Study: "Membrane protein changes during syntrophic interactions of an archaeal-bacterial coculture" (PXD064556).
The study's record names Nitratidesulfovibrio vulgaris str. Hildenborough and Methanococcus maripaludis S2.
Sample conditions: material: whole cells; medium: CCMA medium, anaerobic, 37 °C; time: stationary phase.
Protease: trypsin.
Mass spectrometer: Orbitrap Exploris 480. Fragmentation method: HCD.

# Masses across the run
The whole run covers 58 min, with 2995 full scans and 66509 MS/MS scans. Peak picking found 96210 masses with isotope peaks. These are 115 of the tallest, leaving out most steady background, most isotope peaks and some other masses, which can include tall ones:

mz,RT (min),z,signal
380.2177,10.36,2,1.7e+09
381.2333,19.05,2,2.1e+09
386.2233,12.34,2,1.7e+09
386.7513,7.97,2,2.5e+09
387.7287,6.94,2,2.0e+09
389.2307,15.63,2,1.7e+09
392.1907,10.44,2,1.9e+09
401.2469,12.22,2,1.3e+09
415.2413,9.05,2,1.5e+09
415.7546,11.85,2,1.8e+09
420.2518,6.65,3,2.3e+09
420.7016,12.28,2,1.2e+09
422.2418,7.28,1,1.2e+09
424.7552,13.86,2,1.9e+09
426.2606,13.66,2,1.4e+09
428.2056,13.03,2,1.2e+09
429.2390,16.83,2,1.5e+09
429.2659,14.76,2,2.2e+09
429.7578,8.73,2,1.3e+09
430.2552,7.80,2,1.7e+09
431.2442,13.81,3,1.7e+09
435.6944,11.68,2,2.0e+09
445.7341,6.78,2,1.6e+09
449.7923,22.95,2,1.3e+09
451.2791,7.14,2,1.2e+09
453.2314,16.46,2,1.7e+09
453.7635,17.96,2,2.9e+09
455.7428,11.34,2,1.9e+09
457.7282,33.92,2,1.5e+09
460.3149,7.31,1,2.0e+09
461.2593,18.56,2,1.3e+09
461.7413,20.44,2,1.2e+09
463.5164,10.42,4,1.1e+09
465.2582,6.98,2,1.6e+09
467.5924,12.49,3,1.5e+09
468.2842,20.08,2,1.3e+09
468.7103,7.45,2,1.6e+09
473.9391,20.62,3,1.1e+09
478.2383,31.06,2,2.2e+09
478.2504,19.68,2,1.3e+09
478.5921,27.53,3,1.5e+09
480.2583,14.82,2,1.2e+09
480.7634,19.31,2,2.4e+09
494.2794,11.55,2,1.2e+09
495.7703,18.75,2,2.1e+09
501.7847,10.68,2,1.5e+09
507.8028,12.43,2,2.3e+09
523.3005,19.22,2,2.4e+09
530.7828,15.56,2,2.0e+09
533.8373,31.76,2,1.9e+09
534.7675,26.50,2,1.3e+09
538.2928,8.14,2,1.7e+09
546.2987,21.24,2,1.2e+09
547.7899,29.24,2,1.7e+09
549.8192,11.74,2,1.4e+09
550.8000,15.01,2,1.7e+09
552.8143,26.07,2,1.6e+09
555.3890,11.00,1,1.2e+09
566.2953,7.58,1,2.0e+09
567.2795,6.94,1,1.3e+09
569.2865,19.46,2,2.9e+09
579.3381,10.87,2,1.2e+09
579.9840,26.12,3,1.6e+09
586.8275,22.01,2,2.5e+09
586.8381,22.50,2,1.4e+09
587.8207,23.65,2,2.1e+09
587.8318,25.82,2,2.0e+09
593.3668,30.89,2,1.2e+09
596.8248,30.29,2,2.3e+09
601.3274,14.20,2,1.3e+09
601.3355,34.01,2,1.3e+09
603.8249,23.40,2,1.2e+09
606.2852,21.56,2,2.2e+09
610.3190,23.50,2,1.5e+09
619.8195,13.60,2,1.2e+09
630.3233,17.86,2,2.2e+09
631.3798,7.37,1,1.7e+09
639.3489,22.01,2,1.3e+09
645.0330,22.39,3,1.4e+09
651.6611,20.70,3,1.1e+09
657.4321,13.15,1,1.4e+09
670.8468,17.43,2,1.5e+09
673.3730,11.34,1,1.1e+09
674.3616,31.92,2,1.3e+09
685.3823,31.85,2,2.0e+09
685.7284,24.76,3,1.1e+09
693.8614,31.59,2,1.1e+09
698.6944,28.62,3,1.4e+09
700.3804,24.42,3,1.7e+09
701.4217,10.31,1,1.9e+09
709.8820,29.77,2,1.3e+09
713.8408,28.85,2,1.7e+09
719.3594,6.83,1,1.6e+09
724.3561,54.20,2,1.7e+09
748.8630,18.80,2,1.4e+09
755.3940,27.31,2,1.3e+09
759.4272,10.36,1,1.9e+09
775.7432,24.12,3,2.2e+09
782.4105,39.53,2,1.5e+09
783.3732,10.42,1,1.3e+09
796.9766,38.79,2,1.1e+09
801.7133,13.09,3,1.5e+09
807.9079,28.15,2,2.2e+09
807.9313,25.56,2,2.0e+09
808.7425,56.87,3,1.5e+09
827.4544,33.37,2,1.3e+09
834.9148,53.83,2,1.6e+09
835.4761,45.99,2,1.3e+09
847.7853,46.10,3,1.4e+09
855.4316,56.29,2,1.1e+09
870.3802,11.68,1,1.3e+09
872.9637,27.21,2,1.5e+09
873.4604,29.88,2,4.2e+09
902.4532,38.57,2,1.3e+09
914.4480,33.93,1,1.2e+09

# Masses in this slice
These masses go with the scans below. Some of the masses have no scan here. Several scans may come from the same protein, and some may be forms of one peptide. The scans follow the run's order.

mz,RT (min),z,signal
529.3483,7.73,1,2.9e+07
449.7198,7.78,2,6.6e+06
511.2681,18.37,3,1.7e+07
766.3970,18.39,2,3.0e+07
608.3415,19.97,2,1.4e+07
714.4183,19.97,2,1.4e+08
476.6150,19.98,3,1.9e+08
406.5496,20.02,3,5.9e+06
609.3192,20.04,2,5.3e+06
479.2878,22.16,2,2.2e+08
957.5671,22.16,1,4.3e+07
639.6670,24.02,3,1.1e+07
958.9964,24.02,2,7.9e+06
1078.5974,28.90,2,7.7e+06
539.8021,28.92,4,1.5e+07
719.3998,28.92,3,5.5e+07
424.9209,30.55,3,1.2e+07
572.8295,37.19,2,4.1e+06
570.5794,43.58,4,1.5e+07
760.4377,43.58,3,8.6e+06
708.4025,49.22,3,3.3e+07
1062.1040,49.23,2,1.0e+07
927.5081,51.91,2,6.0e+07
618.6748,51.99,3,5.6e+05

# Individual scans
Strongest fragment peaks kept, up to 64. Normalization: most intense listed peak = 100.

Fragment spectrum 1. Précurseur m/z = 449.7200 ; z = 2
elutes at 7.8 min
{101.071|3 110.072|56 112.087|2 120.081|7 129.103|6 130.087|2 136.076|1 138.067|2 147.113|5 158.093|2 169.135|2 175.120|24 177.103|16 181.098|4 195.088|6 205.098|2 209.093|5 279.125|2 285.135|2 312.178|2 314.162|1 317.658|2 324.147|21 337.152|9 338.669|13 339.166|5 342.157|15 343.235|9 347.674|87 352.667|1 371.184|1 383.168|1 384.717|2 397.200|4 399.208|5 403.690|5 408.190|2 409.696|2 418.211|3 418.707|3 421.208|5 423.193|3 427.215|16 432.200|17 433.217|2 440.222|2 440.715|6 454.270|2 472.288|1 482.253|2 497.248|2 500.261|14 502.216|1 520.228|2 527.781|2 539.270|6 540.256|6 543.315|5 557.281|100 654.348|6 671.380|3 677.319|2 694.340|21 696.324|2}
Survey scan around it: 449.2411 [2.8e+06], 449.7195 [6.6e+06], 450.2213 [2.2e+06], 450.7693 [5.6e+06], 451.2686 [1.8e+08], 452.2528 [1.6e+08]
Matched peaks:
imm. H: 110.072
imm. R-NH3: 112.087
imm. F: 120.081
y1-NH3: 158.093
y1: 175.120
a2: 177.103
int HG: 195.088
b2: 205.098
int FH: 285.135
y2: 312.178
a3: 314.162
b3-H2O: 324.147
y6-H2O++: 338.669
b3: 342.157
y6++: 347.674
int HGTS: 383.168
y3: 399.208
y7++: 421.208
p-H2O++: 440.715
y4-H2O: 482.253
y4: 500.261
y5-H2O: 539.270
y5-NH3: 540.256
y5: 557.281
y6-NH3: 677.319
y6: 694.340
Likeliest peptide: GFHGTSHR
Assignment confidence: near certain
Could also be: nothing close
From: Acetate kinase (ackA, Q726S6, Nitratidesulfovibrio vulgaris)

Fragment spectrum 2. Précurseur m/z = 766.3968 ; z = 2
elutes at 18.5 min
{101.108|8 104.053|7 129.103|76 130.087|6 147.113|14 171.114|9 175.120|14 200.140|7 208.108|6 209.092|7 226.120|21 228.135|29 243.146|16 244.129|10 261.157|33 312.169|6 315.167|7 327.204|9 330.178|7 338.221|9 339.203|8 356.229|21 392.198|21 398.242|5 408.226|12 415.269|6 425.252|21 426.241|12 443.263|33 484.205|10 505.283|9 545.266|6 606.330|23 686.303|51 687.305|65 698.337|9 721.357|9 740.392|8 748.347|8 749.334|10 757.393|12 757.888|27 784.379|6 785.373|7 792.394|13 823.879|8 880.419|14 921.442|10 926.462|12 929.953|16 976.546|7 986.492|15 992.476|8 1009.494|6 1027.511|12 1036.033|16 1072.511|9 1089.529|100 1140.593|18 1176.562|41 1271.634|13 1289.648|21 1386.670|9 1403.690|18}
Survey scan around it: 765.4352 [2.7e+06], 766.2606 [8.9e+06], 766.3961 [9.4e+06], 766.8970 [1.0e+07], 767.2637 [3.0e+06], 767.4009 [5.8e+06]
Matched peaks:
a1: 101.108
imm. M: 104.053
y1-H2O: 129.103
y1-NH3: 130.087
y1: 147.113
int NL-CO: 200.140
b2-NH3: 226.120
int NL: 228.135
b2: 243.146
y2-NH3: 244.129
y2: 261.157
int NLS: 315.167
b3-H2O: 338.221
b3-NH3: 339.203
b3: 356.229
y3: 392.198
a4: 415.269
b4-H2O: 425.252
b4-NH3: 426.241
b4: 443.263
int PAEAD: 484.205
y4: 505.283
y10++: 545.266
y5: 606.330
y6: 721.357
b7: 740.392
p-H2O++: 757.393
p-NH3++: 757.888
y7: 792.394
y8: 921.442
b9: 926.462
y9: 992.476
b10-H2O: 1009.494
b10: 1027.511
y10-NH3: 1072.511
y10: 1089.529
b11: 1140.593
y11: 1176.562
b12: 1271.634
y12: 1289.648
y13-NH3: 1386.670
y13: 1403.690
Likeliest peptide: KNLSPAEADTLMNK
Assignment confidence: near certain
Could also be: nothing close
From: Acetate kinase (ackA, Q726S6, Nitratidesulfovibrio vulgaris)

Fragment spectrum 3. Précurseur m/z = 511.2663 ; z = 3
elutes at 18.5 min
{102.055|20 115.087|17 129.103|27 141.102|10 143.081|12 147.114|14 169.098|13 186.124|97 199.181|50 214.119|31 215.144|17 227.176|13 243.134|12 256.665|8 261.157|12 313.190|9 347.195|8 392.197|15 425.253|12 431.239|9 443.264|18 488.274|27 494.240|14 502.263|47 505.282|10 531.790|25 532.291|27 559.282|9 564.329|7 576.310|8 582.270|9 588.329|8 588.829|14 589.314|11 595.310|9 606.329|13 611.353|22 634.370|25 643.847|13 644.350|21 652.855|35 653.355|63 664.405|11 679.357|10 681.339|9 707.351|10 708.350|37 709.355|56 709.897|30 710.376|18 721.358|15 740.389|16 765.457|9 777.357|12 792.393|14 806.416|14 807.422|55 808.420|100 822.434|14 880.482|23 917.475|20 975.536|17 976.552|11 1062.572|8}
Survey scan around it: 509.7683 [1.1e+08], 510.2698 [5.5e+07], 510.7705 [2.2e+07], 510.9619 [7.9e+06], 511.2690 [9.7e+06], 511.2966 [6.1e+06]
Same neutral mass as scan 2, at another charge and at about the same time. Shared peaks include that scan's b7, y1, y2, y3, y4, y5, y6 and y7.
Matched peaks:
imm. E: 102.055
y1-H2O: 129.103
y1: 147.114
y2: 261.157
y3: 392.197
b4-H2O: 425.253
b4: 443.264
y4: 505.282
y5-H2O: 588.329
y5: 606.329
b6: 611.353
y6: 721.358
b7: 740.389
y7: 792.393
Likeliest peptide: KNLSPAEADTLMNK
Assignment confidence: very likely
Could also be: nothing close
From: Acetate kinase (ackA, Q726S6, Nitratidesulfovibrio vulgaris)

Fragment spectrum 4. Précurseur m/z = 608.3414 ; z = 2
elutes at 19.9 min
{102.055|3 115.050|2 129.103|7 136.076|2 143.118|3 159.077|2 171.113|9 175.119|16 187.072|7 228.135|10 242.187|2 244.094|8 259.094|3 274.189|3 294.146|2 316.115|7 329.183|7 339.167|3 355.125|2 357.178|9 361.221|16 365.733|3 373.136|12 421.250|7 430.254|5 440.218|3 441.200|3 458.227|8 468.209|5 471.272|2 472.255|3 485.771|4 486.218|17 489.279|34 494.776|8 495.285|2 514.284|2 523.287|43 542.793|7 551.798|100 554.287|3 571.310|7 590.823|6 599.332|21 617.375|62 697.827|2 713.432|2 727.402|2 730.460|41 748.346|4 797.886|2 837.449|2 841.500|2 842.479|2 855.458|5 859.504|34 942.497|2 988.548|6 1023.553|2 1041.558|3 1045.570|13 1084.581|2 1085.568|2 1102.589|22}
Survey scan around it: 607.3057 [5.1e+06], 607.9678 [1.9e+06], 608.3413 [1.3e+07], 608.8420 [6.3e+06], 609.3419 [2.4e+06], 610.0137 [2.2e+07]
Matched peaks:
imm. E: 102.055
int GG: 115.050
a2: 143.118
int GE-CO: 159.077
b2: 171.113
y1: 175.119
int GE: 187.072
b3: 228.135
int IK: 242.187
int GGE: 244.094
int EE: 259.094
y2: 274.189
int GEE: 316.115
a4: 329.183
b4-H2O: 339.167
b4: 357.178
y3: 361.221
y6++: 365.733
int GGEE: 373.136
y7-H2O++: 421.250
y7++: 430.254
a5: 458.227
b5-H2O: 468.209
y4-H2O: 471.272
y4-NH3: 472.255
y8-H2O++: 485.771
b5: 486.218
y4: 489.279
y8++: 494.776
y9-H2O++: 514.284
y9++: 523.287
y10-H2O++: 542.793
y10++: 551.798
p-H2O++: 599.332
y5: 617.375
y6-NH3: 713.432
b7: 727.402
y6: 730.460
b8-H2O: 837.449
y7-NH3: 842.479
b8: 855.458
y7: 859.504
b9: 942.497
y8: 988.548
b10-H2O: 1023.553
b10: 1041.558
y9: 1045.570
y10-H2O: 1084.581
y10-NH3: 1085.568
y10: 1102.589
Likeliest peptide: LGGEEIKQSVR
Assignment confidence: near certain
Could also be: nothing close
From: Acetate kinase (ackA, Q726S6, Nitratidesulfovibrio vulgaris)

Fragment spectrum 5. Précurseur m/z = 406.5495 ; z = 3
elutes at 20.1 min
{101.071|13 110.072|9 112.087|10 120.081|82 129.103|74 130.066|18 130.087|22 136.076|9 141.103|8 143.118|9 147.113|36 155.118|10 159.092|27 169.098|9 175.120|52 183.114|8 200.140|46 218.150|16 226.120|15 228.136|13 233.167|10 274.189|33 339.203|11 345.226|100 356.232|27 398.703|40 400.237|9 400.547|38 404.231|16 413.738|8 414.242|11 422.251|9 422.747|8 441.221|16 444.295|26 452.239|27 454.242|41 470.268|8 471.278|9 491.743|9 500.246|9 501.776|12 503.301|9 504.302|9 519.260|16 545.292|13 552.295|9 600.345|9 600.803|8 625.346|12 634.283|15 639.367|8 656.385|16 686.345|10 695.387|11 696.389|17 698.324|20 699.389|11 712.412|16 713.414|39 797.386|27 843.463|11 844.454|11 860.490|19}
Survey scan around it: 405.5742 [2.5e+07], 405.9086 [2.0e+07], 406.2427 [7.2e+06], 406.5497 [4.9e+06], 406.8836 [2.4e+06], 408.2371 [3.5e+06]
Matched peaks:
a1: 101.071
imm. R-NH3: 112.087
y1-H2O: 129.103
y1-NH3: 130.087
y1: 147.113
imm. W: 159.092
y2-H2O: 200.140
y2: 218.150
b7-H2O++: 398.703
p-H2O+++: 400.547
y3: 404.231
y7++: 452.239
b4-NH3: 454.242
b8-H2O++: 491.743
int RIDD: 500.246
y8++: 501.776
y4: 519.260
y9++: 545.292
y5: 634.283
b6: 699.389
b7-NH3: 797.386
Likeliest peptide: QSVRIDDWAK
Assignment confidence: near certain
Could also be: nothing close
From: Acetate kinase (ackA, Q726S6, Nitratidesulfovibrio vulgaris)

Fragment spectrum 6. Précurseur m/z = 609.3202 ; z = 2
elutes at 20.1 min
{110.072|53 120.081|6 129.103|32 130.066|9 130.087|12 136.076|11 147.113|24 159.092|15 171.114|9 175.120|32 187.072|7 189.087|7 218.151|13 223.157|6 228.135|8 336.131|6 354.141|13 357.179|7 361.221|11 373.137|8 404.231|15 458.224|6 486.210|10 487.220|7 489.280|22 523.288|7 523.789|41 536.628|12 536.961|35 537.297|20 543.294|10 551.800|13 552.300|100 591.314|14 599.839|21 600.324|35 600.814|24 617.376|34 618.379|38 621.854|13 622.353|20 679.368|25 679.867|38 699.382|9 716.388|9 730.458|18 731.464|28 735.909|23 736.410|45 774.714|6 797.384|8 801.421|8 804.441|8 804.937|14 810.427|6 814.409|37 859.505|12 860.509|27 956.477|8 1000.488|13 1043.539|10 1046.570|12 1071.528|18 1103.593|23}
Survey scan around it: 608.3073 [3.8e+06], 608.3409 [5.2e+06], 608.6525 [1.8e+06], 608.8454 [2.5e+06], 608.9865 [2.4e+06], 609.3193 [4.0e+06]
The same neutral mass as scan 5, in a different charge state and at about the same time. Recurring here: scan 5's b6, y1, y2 and y3.
Matched peaks:
y1-H2O: 129.103
y1-NH3: 130.087
y1: 147.113
imm. W: 159.092
y2: 218.151
y3: 404.231
b6: 699.382
b7-NH3: 797.384
b7: 814.409
b8: 1000.488
b9: 1071.528
Likeliest peptide: QSVRIDDWAK
Assignment confidence: very likely
Could also be: nothing close
From: Acetate kinase (ackA, Q726S6, Nitratidesulfovibrio vulgaris)

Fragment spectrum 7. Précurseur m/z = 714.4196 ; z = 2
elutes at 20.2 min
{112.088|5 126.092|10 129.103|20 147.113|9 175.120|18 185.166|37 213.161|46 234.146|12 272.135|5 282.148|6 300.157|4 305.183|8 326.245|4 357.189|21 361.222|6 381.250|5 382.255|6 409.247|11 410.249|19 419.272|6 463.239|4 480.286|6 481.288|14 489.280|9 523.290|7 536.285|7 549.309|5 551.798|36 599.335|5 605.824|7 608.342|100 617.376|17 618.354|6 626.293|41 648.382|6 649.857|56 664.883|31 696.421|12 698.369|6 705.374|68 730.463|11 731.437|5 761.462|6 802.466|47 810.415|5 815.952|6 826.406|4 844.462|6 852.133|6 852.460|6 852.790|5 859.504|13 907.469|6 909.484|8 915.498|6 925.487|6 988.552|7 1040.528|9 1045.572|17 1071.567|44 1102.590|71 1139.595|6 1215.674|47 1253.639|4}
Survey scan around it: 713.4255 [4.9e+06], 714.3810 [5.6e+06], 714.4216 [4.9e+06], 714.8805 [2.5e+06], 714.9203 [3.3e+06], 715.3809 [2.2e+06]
Against scan 4, the neutral mass is about 212.16 Da heavier. The two peak together, so the shorter may have broken off the longer in the ion source. Shared peaks include that scan's y5, y6, y7, y8, y9, y9++, y10 and y10++. Shifted by that mass: that scan's b5 to 698.369 (b7 here).
Matched peaks:
imm. R-NH3: 112.088
y1: 175.120
a2: 185.166
b2: 213.161
b3: 326.245
y3: 361.222
y4: 489.280
y9++: 523.290
y10++: 551.798
y11-H2O++: 599.335
y11++: 608.342
y5: 617.376
b12-H2O++: 618.354
y12++: 664.883
b7: 698.369
y6: 730.463
y7: 859.504
y8: 988.552
y9: 1045.572
y10: 1102.590
y11: 1215.674
Likeliest peptide: VLLGGEEIKQSVR
Assignment confidence: near certain
Could also be: nothing close
From: Acetate kinase (ackA, Q726S6, Nitratidesulfovibrio vulgaris)
Another precursor seems to contribute: EARPGDAIVMVGGR/2 at m/z 714.38, with b3 357.189, b6 626.293, y8 802.466, b8 810.415, b9 909.484, b10 1040.528, y11 1071.567, b11 1139.595, b13 1253.639

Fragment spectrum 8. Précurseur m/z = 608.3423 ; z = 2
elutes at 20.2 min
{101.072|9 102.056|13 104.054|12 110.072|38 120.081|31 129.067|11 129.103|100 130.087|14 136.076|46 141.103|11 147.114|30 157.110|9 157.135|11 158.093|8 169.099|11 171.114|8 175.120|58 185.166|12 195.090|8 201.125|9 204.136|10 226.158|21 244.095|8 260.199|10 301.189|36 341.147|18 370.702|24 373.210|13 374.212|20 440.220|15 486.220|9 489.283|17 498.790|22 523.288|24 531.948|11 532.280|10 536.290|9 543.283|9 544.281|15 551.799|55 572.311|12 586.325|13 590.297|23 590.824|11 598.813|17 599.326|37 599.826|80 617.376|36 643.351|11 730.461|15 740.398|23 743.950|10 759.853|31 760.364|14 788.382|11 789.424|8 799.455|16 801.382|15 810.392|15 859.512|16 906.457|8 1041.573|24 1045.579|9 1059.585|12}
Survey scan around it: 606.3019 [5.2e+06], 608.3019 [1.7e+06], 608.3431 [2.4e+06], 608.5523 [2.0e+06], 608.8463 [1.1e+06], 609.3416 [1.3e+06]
Same precursor as scan 4 and at about the same time. Shared peaks include that scan's y1, y4, y5, y6, y7, y9, y9++ and y10++.
Matched peaks:
imm. Q: 101.072
imm. E: 102.056
y1-H2O: 157.110
y1-NH3: 158.093
b2: 171.114
y1: 175.120
int GGE: 244.095
b5: 486.220
y4: 489.283
y9++: 523.288
y10-NH3++: 543.283
y10++: 551.799
p-NH3++: 599.826
y5: 617.376
y6: 730.461
y7: 859.512
b10: 1041.573
y9: 1045.579
Likeliest peptide: LGGEEIKQSVR
Assignment confidence: near certain
Could also be: nothing close
From: Acetate kinase (ackA, Q726S6, Nitratidesulfovibrio vulgaris)

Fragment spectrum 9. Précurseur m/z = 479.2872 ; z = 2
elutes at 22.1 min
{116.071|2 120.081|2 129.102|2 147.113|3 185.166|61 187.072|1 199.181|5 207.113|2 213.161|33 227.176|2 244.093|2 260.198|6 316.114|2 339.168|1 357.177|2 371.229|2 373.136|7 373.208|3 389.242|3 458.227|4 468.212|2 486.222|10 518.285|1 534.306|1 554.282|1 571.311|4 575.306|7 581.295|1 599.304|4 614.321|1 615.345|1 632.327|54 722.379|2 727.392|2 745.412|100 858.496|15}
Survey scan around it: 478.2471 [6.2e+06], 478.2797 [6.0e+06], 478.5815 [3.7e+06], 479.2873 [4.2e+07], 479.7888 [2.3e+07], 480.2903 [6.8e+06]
Against scan 7, this peptide measures about 470.26 Da lighter. Recurring here: that scan's b2. Shifted by that mass: scan 7's y5 to 147.113 (y1 here), y6 to 260.198 (y2 here), y7 to 389.242 (y3 here), y8 to 518.285 (y4 here), y9 to 575.306 (y5 here).
Matched peaks:
y1-H2O: 129.102
y1: 147.113
a2: 185.166
int GE: 187.072
int LL-CO: 199.181
b2: 213.161
int LL: 227.176
int GGE: 244.093
y2: 260.198
int GEE: 316.114
int LGGE: 357.177
y3-H2O: 371.229
int GGEE: 373.136
y7++: 373.208
y3: 389.242
y4: 518.285
y5: 575.306
y6-H2O: 614.321
y6: 632.327
y7: 745.412
y8: 858.496
Likeliest peptide: VLLGGEEIK
Assignment confidence: near certain
Could also be: nothing close
From: Acetate kinase (ackA, Q726S6, Nitratidesulfovibrio vulgaris)

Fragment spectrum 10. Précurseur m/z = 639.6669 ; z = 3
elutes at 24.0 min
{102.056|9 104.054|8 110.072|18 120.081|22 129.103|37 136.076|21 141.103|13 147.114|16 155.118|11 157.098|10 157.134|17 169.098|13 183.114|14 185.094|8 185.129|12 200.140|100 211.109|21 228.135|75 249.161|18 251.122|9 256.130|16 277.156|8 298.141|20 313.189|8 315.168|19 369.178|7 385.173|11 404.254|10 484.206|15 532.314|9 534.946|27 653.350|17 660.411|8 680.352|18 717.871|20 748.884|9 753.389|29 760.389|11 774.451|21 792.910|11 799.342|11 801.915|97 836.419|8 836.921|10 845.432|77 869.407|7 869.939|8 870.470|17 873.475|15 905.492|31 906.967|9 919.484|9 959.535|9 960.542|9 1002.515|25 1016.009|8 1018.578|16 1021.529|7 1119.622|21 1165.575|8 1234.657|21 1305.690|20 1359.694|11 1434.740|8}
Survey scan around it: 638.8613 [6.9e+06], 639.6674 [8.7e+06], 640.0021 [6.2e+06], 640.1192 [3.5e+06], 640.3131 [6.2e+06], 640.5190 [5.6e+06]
Matched peaks:
imm. E: 102.056
imm. M: 104.054
y1-H2O: 129.103
int PA-CO: 141.103
y1: 147.114
int SP-CO: 157.098
int PA: 169.098
int SP: 185.094
a2: 200.140
b2-NH3: 211.109
b2: 228.135
int SPA: 256.130
b3-NH3: 298.141
b3: 315.168
int PAEA: 369.178
int SPAE: 385.173
y4: 404.254
int PAEAD: 484.206
y5: 532.314
y15+++: 534.946
y12++: 653.350
y6: 660.411
y13++: 717.871
y14++: 753.389
y7: 774.451
y15-H2O++: 792.910
y15++: 801.915
y16-H2O++: 836.419
y16-NH3++: 836.921
y16++: 845.432
y8: 905.492
y9: 1018.578
y10: 1119.622
y11: 1234.657
y12: 1305.690
y13: 1434.740
Likeliest peptide: NLSPAEADTLMNKQSGLK
Assignment confidence: near certain
Could also be: nothing close
From: Acetate kinase (ackA, Q726S6, Nitratidesulfovibrio vulgaris)

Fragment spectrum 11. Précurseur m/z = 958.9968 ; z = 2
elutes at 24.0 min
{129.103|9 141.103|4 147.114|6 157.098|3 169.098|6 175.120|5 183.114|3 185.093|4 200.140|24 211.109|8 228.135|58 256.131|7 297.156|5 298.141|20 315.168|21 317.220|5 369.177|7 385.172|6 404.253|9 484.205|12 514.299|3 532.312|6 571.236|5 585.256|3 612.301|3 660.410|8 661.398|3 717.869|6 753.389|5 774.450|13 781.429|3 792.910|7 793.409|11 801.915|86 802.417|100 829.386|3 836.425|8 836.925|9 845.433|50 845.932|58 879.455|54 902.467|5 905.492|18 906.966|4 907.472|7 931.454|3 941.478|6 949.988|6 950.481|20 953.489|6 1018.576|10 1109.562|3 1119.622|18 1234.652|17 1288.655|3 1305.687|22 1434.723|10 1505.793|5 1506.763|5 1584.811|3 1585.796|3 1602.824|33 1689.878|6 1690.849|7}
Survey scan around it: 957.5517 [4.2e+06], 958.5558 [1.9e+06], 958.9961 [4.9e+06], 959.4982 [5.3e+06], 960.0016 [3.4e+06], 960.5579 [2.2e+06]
The same neutral mass as scan 10, in a different charge state and at about the same time. The peaks in common include that scan's y10, y11, y12, y13, y13++, y14++, y15++ and y16++.
Matched peaks:
y1-H2O: 129.103
int PA-CO: 141.103
y1: 147.114
int SP-CO: 157.098
int PA: 169.098
int SP: 185.093
a2: 200.140
b2-NH3: 211.109
b2: 228.135
int SPA: 256.131
b3-H2O: 297.156
b3-NH3: 298.141
b3: 315.168
y3: 317.220
int PAEA: 369.177
int SPAE: 385.172
y4: 404.253
int PAEAD: 484.205
y5-H2O: 514.299
y5: 532.312
int PAEADT: 585.256
b6: 612.301
y6: 660.410
y13++: 717.869
y14++: 753.389
y7: 774.450
y15-H2O++: 792.910
y15-NH3++: 793.409
y15++: 801.915
y15++ isotope: 802.417
y16-H2O++: 836.425
y16-NH3++: 836.925
y16++: 845.433
y16++ isotope: 845.932
y8: 905.492
p-H2O++: 949.988
p-NH3++: 950.481
y9: 1018.576
y10: 1119.622
y11: 1234.652
y12-NH3: 1288.655
y12: 1305.687
y13: 1434.723
y15-H2O: 1584.811
y15-NH3: 1585.796
y15: 1602.824
Likeliest peptide: NLSPAEADTLMNKQSGLK
Assignment confidence: near certain
Could also be: nothing close
From: Acetate kinase (ackA, Q726S6, Nitratidesulfovibrio vulgaris)

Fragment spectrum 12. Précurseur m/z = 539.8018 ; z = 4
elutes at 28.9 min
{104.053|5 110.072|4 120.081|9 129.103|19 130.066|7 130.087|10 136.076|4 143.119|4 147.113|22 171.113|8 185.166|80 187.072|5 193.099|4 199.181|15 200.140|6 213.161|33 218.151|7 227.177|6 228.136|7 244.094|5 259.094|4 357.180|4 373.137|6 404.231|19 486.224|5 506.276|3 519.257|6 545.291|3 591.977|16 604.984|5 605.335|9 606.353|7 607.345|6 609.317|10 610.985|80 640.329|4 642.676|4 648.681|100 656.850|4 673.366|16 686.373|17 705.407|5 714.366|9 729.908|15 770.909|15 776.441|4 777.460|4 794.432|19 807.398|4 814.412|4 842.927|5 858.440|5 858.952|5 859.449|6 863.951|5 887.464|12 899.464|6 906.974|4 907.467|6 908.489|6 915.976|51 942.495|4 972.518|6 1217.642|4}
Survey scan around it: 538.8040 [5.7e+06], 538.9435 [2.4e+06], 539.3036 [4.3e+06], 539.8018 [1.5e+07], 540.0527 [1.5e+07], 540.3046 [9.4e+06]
Against scan 7, this peptide measures about 728.35 Da heavier. The peaks in common include scan 7's b2. Shifted by that mass, divided by the ion's charge: that scan's y4 to 1217.642 (y10 here), y9++ to 887.464 (y15++ here), y10++ to 915.976 (y16++ here), y11++ to 972.518 (y17++ here).
Matched peaks:
y1-H2O: 129.103
y1-NH3: 130.087
int LG-CO: 143.119
y1: 147.113
int LG: 171.113
a2: 185.166
int GE: 187.072
int LL-CO: 199.181
y2-H2O: 200.140
b2: 213.161
y2: 218.151
int LL: 227.177
int LGG: 228.136
int GGE: 244.094
int EE: 259.094
int LGGE: 357.180
int GGEE: 373.137
y3: 404.231
y4: 519.257
y9++: 545.291
y15+++: 591.977
y10++: 609.317
y16+++: 610.985
y17+++: 648.681
y11++: 673.366
y18+++: 686.373
b13++: 705.407
y12++: 729.908
y13++: 794.432
y14++: 858.952
y14++ isotope: 859.449
y15++: 887.464
y16-H2O++: 906.974
y16-NH3++: 907.467
y16++: 915.976
y17++: 972.518
y10: 1217.642
Likeliest peptide: VLLGGEEIKQSVRIDDWAK
Assignment confidence: near certain
Could also be: nothing close
From: Acetate kinase (ackA, Q726S6, Nitratidesulfovibrio vulgaris)

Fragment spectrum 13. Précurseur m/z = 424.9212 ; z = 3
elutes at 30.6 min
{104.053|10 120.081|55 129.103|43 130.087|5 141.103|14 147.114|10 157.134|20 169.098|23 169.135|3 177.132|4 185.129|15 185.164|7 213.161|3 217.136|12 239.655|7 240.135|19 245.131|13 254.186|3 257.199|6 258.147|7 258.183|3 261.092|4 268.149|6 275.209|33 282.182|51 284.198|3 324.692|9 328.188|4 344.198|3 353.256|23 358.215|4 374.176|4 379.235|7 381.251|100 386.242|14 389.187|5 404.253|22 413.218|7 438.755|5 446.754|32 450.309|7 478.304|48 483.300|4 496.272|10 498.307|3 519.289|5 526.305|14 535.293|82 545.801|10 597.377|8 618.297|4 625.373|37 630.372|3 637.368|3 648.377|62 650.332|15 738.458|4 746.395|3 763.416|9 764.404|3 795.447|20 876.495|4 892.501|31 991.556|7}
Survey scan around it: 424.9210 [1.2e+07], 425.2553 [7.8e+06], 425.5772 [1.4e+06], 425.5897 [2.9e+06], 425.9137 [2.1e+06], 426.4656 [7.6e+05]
Matched peaks:
imm. M: 104.053
imm. F: 120.081
y1-H2O: 129.103
y1-NH3: 130.087
a2: 141.103
y1: 147.114
int AI-CO: 157.134
b2: 169.098
int AI: 185.129
int IV-CO: 185.164
int IV: 213.161
int PF-CO: 217.136
int EK-H2O: 240.135
int PF: 245.131
a3: 254.186
y2-H2O: 257.199
int EK: 258.147
y2-NH3: 258.183
int ME: 261.092
y4++: 268.149
y2: 275.209
b3: 282.182
int AIV: 284.198
y5++: 324.692
int VPF: 344.198
a4: 353.256
int PFL: 358.215
int LME: 374.176
b4: 381.251
y3-H2O: 386.242
int MEK: 389.187
y3: 404.253
y7++: 446.754
a5: 450.309
b5: 478.304
y4: 535.293
a6: 597.377
int PFLME: 618.297
b6: 625.373
y5-H2O: 630.372
y5: 648.377
b7: 738.458
int PFLMEK: 746.395
y6: 795.447
y7: 892.501
Likeliest peptide: PAIVPFLMEKK
Assignment confidence: near certain
Could also be: nothing close
From: Acetate kinase (ackA, Q726S6, Nitratidesulfovibrio vulgaris)

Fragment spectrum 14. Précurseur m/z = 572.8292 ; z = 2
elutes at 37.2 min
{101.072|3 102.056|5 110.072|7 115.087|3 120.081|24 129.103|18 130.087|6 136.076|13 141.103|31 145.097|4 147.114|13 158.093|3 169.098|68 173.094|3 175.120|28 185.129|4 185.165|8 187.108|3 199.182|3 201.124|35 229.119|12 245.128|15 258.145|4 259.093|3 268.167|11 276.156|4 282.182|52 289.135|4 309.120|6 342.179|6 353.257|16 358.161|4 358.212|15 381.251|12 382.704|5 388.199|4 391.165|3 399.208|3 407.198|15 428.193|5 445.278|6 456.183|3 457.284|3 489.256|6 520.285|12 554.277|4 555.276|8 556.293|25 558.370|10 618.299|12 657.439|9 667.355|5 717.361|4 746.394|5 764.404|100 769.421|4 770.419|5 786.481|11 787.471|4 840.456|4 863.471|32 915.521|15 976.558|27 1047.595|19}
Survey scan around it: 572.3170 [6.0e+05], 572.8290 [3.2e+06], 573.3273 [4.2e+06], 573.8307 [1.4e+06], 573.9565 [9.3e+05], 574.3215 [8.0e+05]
Compared with scan 13, this peptide measures about 128.10 Da lighter. The peaks in common include that scan's b2, b3, b4 and y1. Moved by the same mass: that scan's y3 to 276.156 (y2 here), y4 to 407.198 (y3 here), y5 to 520.285 (y4 here), y6 to 667.355 (y5 here), y7 to 764.404 (y6 here).
Matched peaks:
imm. E: 102.056
imm. F: 120.081
y1-H2O: 129.103
y1-NH3: 130.087
a2: 141.103
y1: 147.114
b2: 169.098
int AI: 185.129
int PF: 245.128
y2-H2O: 258.145
y2: 276.156
b3: 282.182
a4: 353.257
int PFL: 358.212
b4: 381.251
y6++: 382.704
y3: 407.198
int IVPF: 457.284
int PFLM: 489.256
y4: 520.285
int PFLME: 618.299
y5: 667.355
y6-H2O: 746.394
y6: 764.404
y7: 863.471
y8: 976.558
y9: 1047.595
Likeliest peptide: PAIVPFLMEK
Assignment confidence: near certain
Could also be: nothing close
From: Acetate kinase (ackA, Q726S6, Nitratidesulfovibrio vulgaris)

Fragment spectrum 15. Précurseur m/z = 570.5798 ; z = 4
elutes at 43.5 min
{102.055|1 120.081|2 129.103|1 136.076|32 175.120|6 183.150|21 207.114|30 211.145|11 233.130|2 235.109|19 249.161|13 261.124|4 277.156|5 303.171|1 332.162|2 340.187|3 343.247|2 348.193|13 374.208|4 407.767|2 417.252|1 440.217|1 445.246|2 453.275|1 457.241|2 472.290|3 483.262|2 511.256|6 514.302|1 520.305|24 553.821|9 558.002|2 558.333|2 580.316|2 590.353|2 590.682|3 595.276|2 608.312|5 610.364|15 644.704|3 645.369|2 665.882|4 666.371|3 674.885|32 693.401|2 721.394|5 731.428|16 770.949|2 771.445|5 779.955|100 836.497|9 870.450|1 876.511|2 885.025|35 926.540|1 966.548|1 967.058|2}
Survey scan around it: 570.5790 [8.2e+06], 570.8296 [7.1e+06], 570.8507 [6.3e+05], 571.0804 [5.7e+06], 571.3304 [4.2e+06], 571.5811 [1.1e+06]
Matched peaks:
imm. E: 102.055
imm. Y: 136.076
y1: 175.120
int PL-CO: 183.150
a2: 207.114
int PL: 211.145
int YP-CO: 233.130
b2: 235.109
int YL-CO: 249.161
int YP: 261.124
int YL: 277.156
int PIE: 340.187
y5++: 343.247
b3: 348.193
int LYP: 374.208
y6++: 407.767
int YLY: 440.217
int LPIE: 453.275
y7++: 472.290
a4: 483.262
b4: 511.256
y12+++: 520.305
y8++: 553.821
y13+++: 558.002
y13+++ isotope: 558.333
a5: 580.316
y14+++: 590.353
y14+++ isotope: 590.682
b5: 608.312
y9++: 610.364
y15+++: 644.704
y10-H2O++: 665.882
y10-NH3++: 666.371
y10++: 674.885
a6: 693.401
b6: 721.394
y11++: 731.428
y12-H2O++: 770.949
y12-NH3++: 771.445
y12++: 779.955
y13++: 836.497
y14-NH3++: 876.511
y14++: 885.025
y7-NH3: 926.540
y15++: 966.548
y15++ isotope: 967.058
Likeliest peptide: AYLYPLPIELYEELKIRR
Assignment confidence: near certain
Could also be: nothing close
From: Acetate kinase (ackA, Q726S6, Nitratidesulfovibrio vulgaris)

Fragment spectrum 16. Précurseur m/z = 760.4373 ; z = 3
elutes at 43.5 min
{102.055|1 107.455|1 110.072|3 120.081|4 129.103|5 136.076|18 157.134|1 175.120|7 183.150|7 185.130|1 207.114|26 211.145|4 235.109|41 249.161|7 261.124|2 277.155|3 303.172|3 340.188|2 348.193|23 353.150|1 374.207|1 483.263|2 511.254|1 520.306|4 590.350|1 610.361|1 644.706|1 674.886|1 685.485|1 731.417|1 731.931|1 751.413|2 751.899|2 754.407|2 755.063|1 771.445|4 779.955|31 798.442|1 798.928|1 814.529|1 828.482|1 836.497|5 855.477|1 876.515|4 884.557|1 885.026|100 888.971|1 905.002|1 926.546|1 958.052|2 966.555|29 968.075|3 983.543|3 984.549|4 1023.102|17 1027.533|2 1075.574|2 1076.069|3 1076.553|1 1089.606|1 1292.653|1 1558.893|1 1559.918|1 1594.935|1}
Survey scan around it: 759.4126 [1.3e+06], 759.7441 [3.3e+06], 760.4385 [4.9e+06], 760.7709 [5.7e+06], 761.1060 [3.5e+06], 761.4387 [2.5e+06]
The same neutral mass as scan 15, in a different charge state and at about the same time. Shared peaks include that scan's y1, y9++, y10++, y12++, y13++, y14++, y15++ and y15+++.
Matched peaks:
imm. E: 102.055
imm. Y: 136.076
y1: 175.120
int PL-CO: 183.150
a2: 207.114
int PL: 211.145
b2: 235.109
int YL-CO: 249.161
int YP: 261.124
int YL: 277.155
int PIE: 340.188
b3: 348.193
int LYP: 374.207
a4: 483.263
b4: 511.254
y9++: 610.361
y15+++: 644.706
y10++: 674.886
y5: 685.485
y12-NH3++: 771.445
y12++: 779.955
y6: 814.529
y13++: 836.497
y14-NH3++: 876.515
y14++: 885.026
y7-NH3: 926.546
y15++: 966.555
y16++: 1023.102
y8-NH3: 1089.606
y12: 1558.893
Likeliest peptide: AYLYPLPIELYEELKIRR
Assignment confidence: near certain
Could also be: nothing close
From: Acetate kinase (ackA, Q726S6, Nitratidesulfovibrio vulgaris)

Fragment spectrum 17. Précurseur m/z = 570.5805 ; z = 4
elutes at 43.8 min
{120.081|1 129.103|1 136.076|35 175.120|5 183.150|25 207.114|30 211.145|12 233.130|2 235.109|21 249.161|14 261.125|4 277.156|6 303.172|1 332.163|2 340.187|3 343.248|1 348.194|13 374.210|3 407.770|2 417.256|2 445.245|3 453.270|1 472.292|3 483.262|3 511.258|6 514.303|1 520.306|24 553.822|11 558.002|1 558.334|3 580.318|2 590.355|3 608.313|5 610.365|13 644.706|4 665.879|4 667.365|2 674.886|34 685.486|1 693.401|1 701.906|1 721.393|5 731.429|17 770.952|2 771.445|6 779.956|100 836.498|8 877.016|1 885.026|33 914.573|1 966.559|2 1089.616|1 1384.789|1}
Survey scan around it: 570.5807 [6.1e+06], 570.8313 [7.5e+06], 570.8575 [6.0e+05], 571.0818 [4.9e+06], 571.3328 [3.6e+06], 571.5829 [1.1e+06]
Same precursor as scan 15 and at about the same time. Shared peaks include that scan's y12++, y12+++, y13++, y13+++, y14++, y14+++, y15++ and y15+++.
Matched peaks:
imm. Y: 136.076
y1: 175.120
int PL-CO: 183.150
a2: 207.114
int PL: 211.145
int YP-CO: 233.130
b2: 235.109
int YL-CO: 249.161
int YP: 261.125
int YL: 277.156
int PIE: 340.187
y5++: 343.248
b3: 348.194
int LYP: 374.210
y6++: 407.770
int LPIE: 453.270
y7++: 472.292
a4: 483.262
b4: 511.258
y12+++: 520.306
y8++: 553.822
y13+++: 558.002
a5: 580.318
y14+++: 590.355
b5: 608.313
y9++: 610.365
y15+++: 644.706
y10-H2O++: 665.879
y10++: 674.886
y5: 685.486
a6: 693.401
b6: 721.393
y11++: 731.429
y12-H2O++: 770.952
y12-NH3++: 771.445
y12++: 779.956
y13++: 836.498
y14++: 885.026
y15++: 966.559
y8-NH3: 1089.616
Likeliest peptide: AYLYPLPIELYEELKIRR
Assignment confidence: near certain
Could also be: nothing close
From: Acetate kinase (ackA, Q726S6, Nitratidesulfovibrio vulgaris)

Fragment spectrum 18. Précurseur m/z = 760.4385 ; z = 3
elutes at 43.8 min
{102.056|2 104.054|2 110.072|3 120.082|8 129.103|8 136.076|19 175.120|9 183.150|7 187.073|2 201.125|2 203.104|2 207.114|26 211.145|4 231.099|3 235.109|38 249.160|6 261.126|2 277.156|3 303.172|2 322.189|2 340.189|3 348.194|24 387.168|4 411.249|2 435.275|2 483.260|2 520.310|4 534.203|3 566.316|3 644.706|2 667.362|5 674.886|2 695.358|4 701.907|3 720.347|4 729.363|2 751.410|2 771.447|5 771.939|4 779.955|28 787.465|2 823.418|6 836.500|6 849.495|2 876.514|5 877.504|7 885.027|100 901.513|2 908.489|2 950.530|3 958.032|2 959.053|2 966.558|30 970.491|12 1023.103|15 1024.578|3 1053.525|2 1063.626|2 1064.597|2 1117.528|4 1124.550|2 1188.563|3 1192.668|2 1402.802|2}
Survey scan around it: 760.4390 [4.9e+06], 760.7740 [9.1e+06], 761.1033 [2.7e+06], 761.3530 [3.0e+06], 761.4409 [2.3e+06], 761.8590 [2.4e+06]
The same neutral mass as scan 17, in a different charge state and at about the same time. The peaks in common include scan 17's b3, y1, y10++, y12++, y13++, y14++, y15++ and y15+++.
Matched peaks:
imm. E: 102.056
imm. Y: 136.076
y1: 175.120
int PL-CO: 183.150
a2: 207.114
int PL: 211.145
b2: 235.109
int YL-CO: 249.160
int YP: 261.126
int YL: 277.156
int PIE: 340.189
b3: 348.194
y15+++: 644.706
y10++: 674.886
y12-NH3++: 771.447
y12++: 779.955
y13++: 836.500
y14-NH3++: 876.514
y14++: 885.027
y15++: 966.558
y16++: 1023.103
Likeliest peptide: AYLYPLPIELYEELKIRR
Assignment confidence: very likely
Could also be: nothing close
From: Acetate kinase (ackA, Q726S6, Nitratidesulfovibrio vulgaris)

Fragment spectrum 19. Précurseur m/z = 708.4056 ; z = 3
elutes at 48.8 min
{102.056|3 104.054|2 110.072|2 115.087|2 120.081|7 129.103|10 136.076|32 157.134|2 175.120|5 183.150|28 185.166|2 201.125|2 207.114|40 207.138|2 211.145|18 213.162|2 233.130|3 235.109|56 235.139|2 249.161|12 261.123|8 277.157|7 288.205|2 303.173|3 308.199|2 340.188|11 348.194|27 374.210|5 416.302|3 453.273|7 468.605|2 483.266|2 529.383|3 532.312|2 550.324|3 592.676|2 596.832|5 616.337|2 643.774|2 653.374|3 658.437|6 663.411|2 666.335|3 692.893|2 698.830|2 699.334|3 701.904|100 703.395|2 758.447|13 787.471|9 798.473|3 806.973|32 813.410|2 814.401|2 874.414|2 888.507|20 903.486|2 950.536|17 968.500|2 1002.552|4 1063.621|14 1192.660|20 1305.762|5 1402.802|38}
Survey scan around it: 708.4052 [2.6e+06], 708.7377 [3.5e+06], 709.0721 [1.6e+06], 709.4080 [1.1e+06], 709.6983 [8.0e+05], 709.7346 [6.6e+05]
Relative to scan 16, this peptide measures about 156.10 Da lighter. Shared peaks include that scan's b2, b3 and y1. Moved by the same mass, divided by the ion's charge: scan 16's y5 to 529.383 (y4 here), y9++ to 532.312 (y8++ here), y10++ to 596.832 (y9++ here), y12 to 1402.802 (y11 here), y12++ to 701.904 (y11++ here).
Matched peaks:
imm. E: 102.056
imm. Y: 136.076
y1: 175.120
int PL-CO: 183.150
a2: 207.114
int PL: 211.145
int YP-CO: 233.130
b2: 235.109
int YL-CO: 249.161
int YP: 261.123
int YL: 277.157
y2: 288.205
int PLP: 308.199
int PIE: 340.188
b3: 348.194
int LYP: 374.210
y3: 416.302
int LPIE: 453.273
y4: 529.383
y8++: 532.312
int PLPIE: 550.324
y14+++: 592.676
y9++: 596.832
int PIELY: 616.337
y10++: 653.374
int PLPIEL: 663.411
y11-H2O++: 692.893
y11++: 701.904
y12++: 758.447
y6: 787.471
y13++: 806.973
y14++: 888.507
y7: 950.536
y8: 1063.621
y9: 1192.660
y11: 1402.802
Likeliest peptide: AYLYPLPIELYEELKIR
Assignment confidence: near certain
Could also be: nothing close
From: Acetate kinase (ackA, Q726S6, Nitratidesulfovibrio vulgaris)

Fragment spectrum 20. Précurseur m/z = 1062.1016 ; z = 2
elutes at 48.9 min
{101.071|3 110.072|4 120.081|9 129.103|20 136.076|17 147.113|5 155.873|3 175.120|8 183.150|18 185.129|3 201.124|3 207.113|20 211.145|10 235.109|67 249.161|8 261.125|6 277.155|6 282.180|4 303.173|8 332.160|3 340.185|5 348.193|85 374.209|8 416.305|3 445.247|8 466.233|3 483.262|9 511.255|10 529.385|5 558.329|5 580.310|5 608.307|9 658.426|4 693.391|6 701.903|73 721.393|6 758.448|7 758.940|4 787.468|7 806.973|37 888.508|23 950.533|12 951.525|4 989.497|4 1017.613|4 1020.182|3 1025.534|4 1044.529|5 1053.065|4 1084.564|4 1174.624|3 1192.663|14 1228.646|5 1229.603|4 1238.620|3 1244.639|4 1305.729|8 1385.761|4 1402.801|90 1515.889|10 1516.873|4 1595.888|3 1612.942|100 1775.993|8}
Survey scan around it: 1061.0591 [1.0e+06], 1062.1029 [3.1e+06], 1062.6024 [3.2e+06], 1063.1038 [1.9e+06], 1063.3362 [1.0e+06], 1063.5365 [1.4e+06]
The same neutral mass as scan 19, at another charge and at about the same time. Shared peaks include scan 19's y6, y7, y9, y11, y11++, y12++, y13++ and y14++.
Matched peaks:
imm. Y: 136.076
y1: 175.120
int PL-CO: 183.150
a2: 207.113
int PL: 211.145
b2: 235.109
int YL-CO: 249.161
int YP: 261.125
int YL: 277.155
int PIE: 340.185
b3: 348.193
int LYP: 374.209
y3: 416.305
a4: 483.262
b4: 511.255
y4: 529.385
b5: 608.307
y5: 658.426
y11-NH3++: 693.391
y11++: 701.903
b6: 721.393
y12++: 758.448
y6: 787.468
y13++: 806.973
y14++: 888.508
y7: 950.533
y9: 1192.663
y10: 1305.729
y11-NH3: 1385.761
y11: 1402.801
y12: 1515.889
y13-NH3: 1595.888
y13: 1612.942
y14: 1775.993
Likeliest peptide: AYLYPLPIELYEELKIR
Assignment confidence: near certain
Could also be: nothing close
From: Acetate kinase (ackA, Q726S6, Nitratidesulfovibrio vulgaris)

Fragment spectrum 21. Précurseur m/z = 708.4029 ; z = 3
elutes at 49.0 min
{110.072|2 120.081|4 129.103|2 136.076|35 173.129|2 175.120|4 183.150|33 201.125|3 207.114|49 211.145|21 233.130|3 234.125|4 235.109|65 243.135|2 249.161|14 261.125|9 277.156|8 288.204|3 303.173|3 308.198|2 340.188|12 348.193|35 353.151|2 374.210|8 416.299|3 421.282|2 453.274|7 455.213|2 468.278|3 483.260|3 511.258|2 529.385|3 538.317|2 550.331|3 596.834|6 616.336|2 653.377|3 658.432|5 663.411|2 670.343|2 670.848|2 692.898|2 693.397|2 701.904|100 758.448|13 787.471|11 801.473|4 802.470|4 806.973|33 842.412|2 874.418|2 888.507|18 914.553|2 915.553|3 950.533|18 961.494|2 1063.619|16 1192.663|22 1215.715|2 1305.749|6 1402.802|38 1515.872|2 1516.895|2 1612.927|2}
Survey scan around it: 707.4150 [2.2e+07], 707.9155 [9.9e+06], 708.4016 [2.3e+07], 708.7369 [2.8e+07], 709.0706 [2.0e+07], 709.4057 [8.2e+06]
The same neutral mass as scan 20, at another charge and at about the same time. Recurring here: scan 20's y10, y11, y11++, y12, y12++, y13, y13++ and y14++.
Matched peaks:
imm. Y: 136.076
y1: 175.120
int PL-CO: 183.150
a2: 207.114
int PL: 211.145
int YP-CO: 233.130
b2: 235.109
int IE: 243.135
int YL-CO: 249.161
int YP: 261.125
int YL: 277.156
y2: 288.204
int PLP: 308.198
int PIE: 340.188
b3: 348.193
int LYP: 374.210
y3: 416.299
int PLPI: 421.282
int LPIE: 453.274
a4: 483.260
b4: 511.258
y4: 529.385
y9++: 596.834
int PIELY: 616.336
y10++: 653.377
y5: 658.432
int PLPIEL: 663.411
y11-H2O++: 692.898
y11-NH3++: 693.397
y11++: 701.904
y12++: 758.448
y6: 787.471
y13++: 806.973
y14++: 888.507
y7: 950.533
y8: 1063.619
y9: 1192.663
y10: 1305.749
y11: 1402.802
y12: 1515.872
y13: 1612.927
Likeliest peptide: AYLYPLPIELYEELKIR
Assignment confidence: near certain
Could also be: nothing close
From: Acetate kinase (ackA, Q726S6, Nitratidesulfovibrio vulgaris)

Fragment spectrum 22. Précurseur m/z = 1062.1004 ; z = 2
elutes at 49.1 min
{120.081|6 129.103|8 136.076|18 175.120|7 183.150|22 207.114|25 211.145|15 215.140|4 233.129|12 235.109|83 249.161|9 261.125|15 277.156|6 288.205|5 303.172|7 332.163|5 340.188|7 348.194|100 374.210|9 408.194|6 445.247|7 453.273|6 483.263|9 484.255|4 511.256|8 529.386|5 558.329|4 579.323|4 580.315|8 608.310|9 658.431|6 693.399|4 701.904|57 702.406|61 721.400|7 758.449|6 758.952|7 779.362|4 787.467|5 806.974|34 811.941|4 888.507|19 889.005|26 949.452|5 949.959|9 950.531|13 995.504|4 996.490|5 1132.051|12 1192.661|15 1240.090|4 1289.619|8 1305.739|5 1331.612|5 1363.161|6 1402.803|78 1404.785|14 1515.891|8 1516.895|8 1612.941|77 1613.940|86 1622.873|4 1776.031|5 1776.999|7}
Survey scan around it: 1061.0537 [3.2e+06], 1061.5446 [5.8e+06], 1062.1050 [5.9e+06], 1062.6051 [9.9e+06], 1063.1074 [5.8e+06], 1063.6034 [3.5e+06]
The same neutral mass as scan 21, at another charge and at about the same time. Recurring here: scan 21's y10, y11, y11++, y12, y12++, y13, y13++ and y14++.
Matched peaks:
imm. Y: 136.076
y1: 175.120
int PL-CO: 183.150
a2: 207.114
int PL: 211.145
int YP-CO: 233.129
b2: 235.109
int YL-CO: 249.161
int YP: 261.125
int YL: 277.156
y2: 288.205
int PIE: 340.188
b3: 348.194
int LYP: 374.210
int LPIE: 453.273
a4: 483.263
b4: 511.256
y4: 529.386
a5: 580.315
b5: 608.310
y5: 658.431
y11-NH3++: 693.399
y11++: 701.904
y11++ isotope: 702.406
b6: 721.400
y12++: 758.449
y12++ isotope: 758.952
y6: 787.467
y13++: 806.974
y14++: 888.507
y14++ isotope: 889.005
y7: 950.531
y9: 1192.661
y10: 1305.739
y11: 1402.803
y12: 1515.891
y12 isotope: 1516.895
y13: 1612.941
y13 isotope: 1613.940
Likeliest peptide: AYLYPLPIELYEELKIR
Assignment confidence: near certain
Could also be: nothing close
From: Acetate kinase (ackA, Q726S6, Nitratidesulfovibrio vulgaris)

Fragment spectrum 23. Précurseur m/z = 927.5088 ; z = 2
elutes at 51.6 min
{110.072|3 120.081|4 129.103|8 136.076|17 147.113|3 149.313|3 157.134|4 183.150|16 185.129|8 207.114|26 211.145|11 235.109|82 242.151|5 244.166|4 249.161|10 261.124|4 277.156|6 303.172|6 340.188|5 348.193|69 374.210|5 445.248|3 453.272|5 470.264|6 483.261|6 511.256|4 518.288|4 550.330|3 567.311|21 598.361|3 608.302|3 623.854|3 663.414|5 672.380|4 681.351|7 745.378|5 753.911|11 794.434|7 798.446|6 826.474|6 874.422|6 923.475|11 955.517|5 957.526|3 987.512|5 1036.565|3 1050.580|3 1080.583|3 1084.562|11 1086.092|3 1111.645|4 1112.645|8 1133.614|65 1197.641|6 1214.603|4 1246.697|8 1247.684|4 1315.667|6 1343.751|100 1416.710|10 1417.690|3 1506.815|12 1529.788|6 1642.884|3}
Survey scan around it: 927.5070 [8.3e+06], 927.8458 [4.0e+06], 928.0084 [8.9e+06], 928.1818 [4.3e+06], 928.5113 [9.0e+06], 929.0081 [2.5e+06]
Relative to scan 22, the neutral mass is about 269.18 Da lighter. Recurring here: scan 22's b2, b3 and b4. Shifted by that mass: that scan's y6 to 518.288 (y4 here), y7 to 681.351 (y5 here), y9 to 923.475 (y7 here), y10 to 1036.565 (y8 here), y11 to 1133.614 (y9 here).
Matched peaks:
y1-H2O: 129.103
imm. Y: 136.076
y1: 147.113
int PL-CO: 183.150
a2: 207.114
int PL: 211.145
b2: 235.109
int YL-CO: 249.161
int YP: 261.124
int YL: 277.156
int PIE: 340.188
b3: 348.193
int LYP: 374.210
int LPIE: 453.272
a4: 483.261
b4: 511.256
y4: 518.288
int PLPIE: 550.330
y9++: 567.311
y10++: 623.854
int PLPIEL: 663.414
y11++: 672.380
y5: 681.351
int PIELYE: 745.378
y12++: 753.911
y6: 794.434
y7: 923.475
y8: 1036.565
y9: 1133.614
y10: 1246.697
y11: 1343.751
y12: 1506.815
Likeliest peptide: AYLYPLPIELYEELK
Assignment confidence: near certain
Could also be: nothing close
From: Acetate kinase (ackA, Q726S6, Nitratidesulfovibrio vulgaris)

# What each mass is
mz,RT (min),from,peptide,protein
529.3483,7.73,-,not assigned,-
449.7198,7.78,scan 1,GFHGTSHR,ackA
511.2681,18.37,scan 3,KNLSPAEADTLMNK,ackA
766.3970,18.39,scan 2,KNLSPAEADTLMNK,ackA
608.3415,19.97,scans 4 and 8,LGGEEIKQSVR,ackA
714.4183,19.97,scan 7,VLLGGEEIKQSVR,ackA
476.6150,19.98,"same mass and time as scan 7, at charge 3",VLLGGEEIKQSVR,ackA
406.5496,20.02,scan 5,QSVRIDDWAK,ackA
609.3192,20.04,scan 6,QSVRIDDWAK,ackA
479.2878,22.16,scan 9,VLLGGEEIK,ackA
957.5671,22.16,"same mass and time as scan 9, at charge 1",VLLGGEEIK,ackA
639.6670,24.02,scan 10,NLSPAEADTLMNKQSGLK,ackA
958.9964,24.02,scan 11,NLSPAEADTLMNKQSGLK,ackA
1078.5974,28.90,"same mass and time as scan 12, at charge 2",VLLGGEEIKQSVRIDDWAK,ackA
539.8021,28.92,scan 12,VLLGGEEIKQSVRIDDWAK,ackA
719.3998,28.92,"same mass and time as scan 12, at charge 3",VLLGGEEIKQSVRIDDWAK,ackA
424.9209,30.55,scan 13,PAIVPFLMEKK,ackA
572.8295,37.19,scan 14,PAIVPFLMEK,ackA
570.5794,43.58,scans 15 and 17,AYLYPLPIELYEELKIRR,ackA
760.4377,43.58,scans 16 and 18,AYLYPLPIELYEELKIRR,ackA
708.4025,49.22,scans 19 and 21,AYLYPLPIELYEELKIR,ackA
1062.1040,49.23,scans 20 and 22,AYLYPLPIELYEELKIR,ackA
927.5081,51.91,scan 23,AYLYPLPIELYEELK,ackA
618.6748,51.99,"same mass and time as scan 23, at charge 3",AYLYPLPIELYEELK,ackA

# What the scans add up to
- Scans 1, 2, 3, 4, 5, 6, 7, 8, 9, 10, 11, 12, 13, 14, 15, 16, 17, 18, 19, 20, 21, 22 and 23: 13 peptides of Acetate kinase (ackA, Q726S6, Nitratidesulfovibrio vulgaris). These scans cover residues 96-114, 163-180, 182-189 and 251-279 of its 402 residues.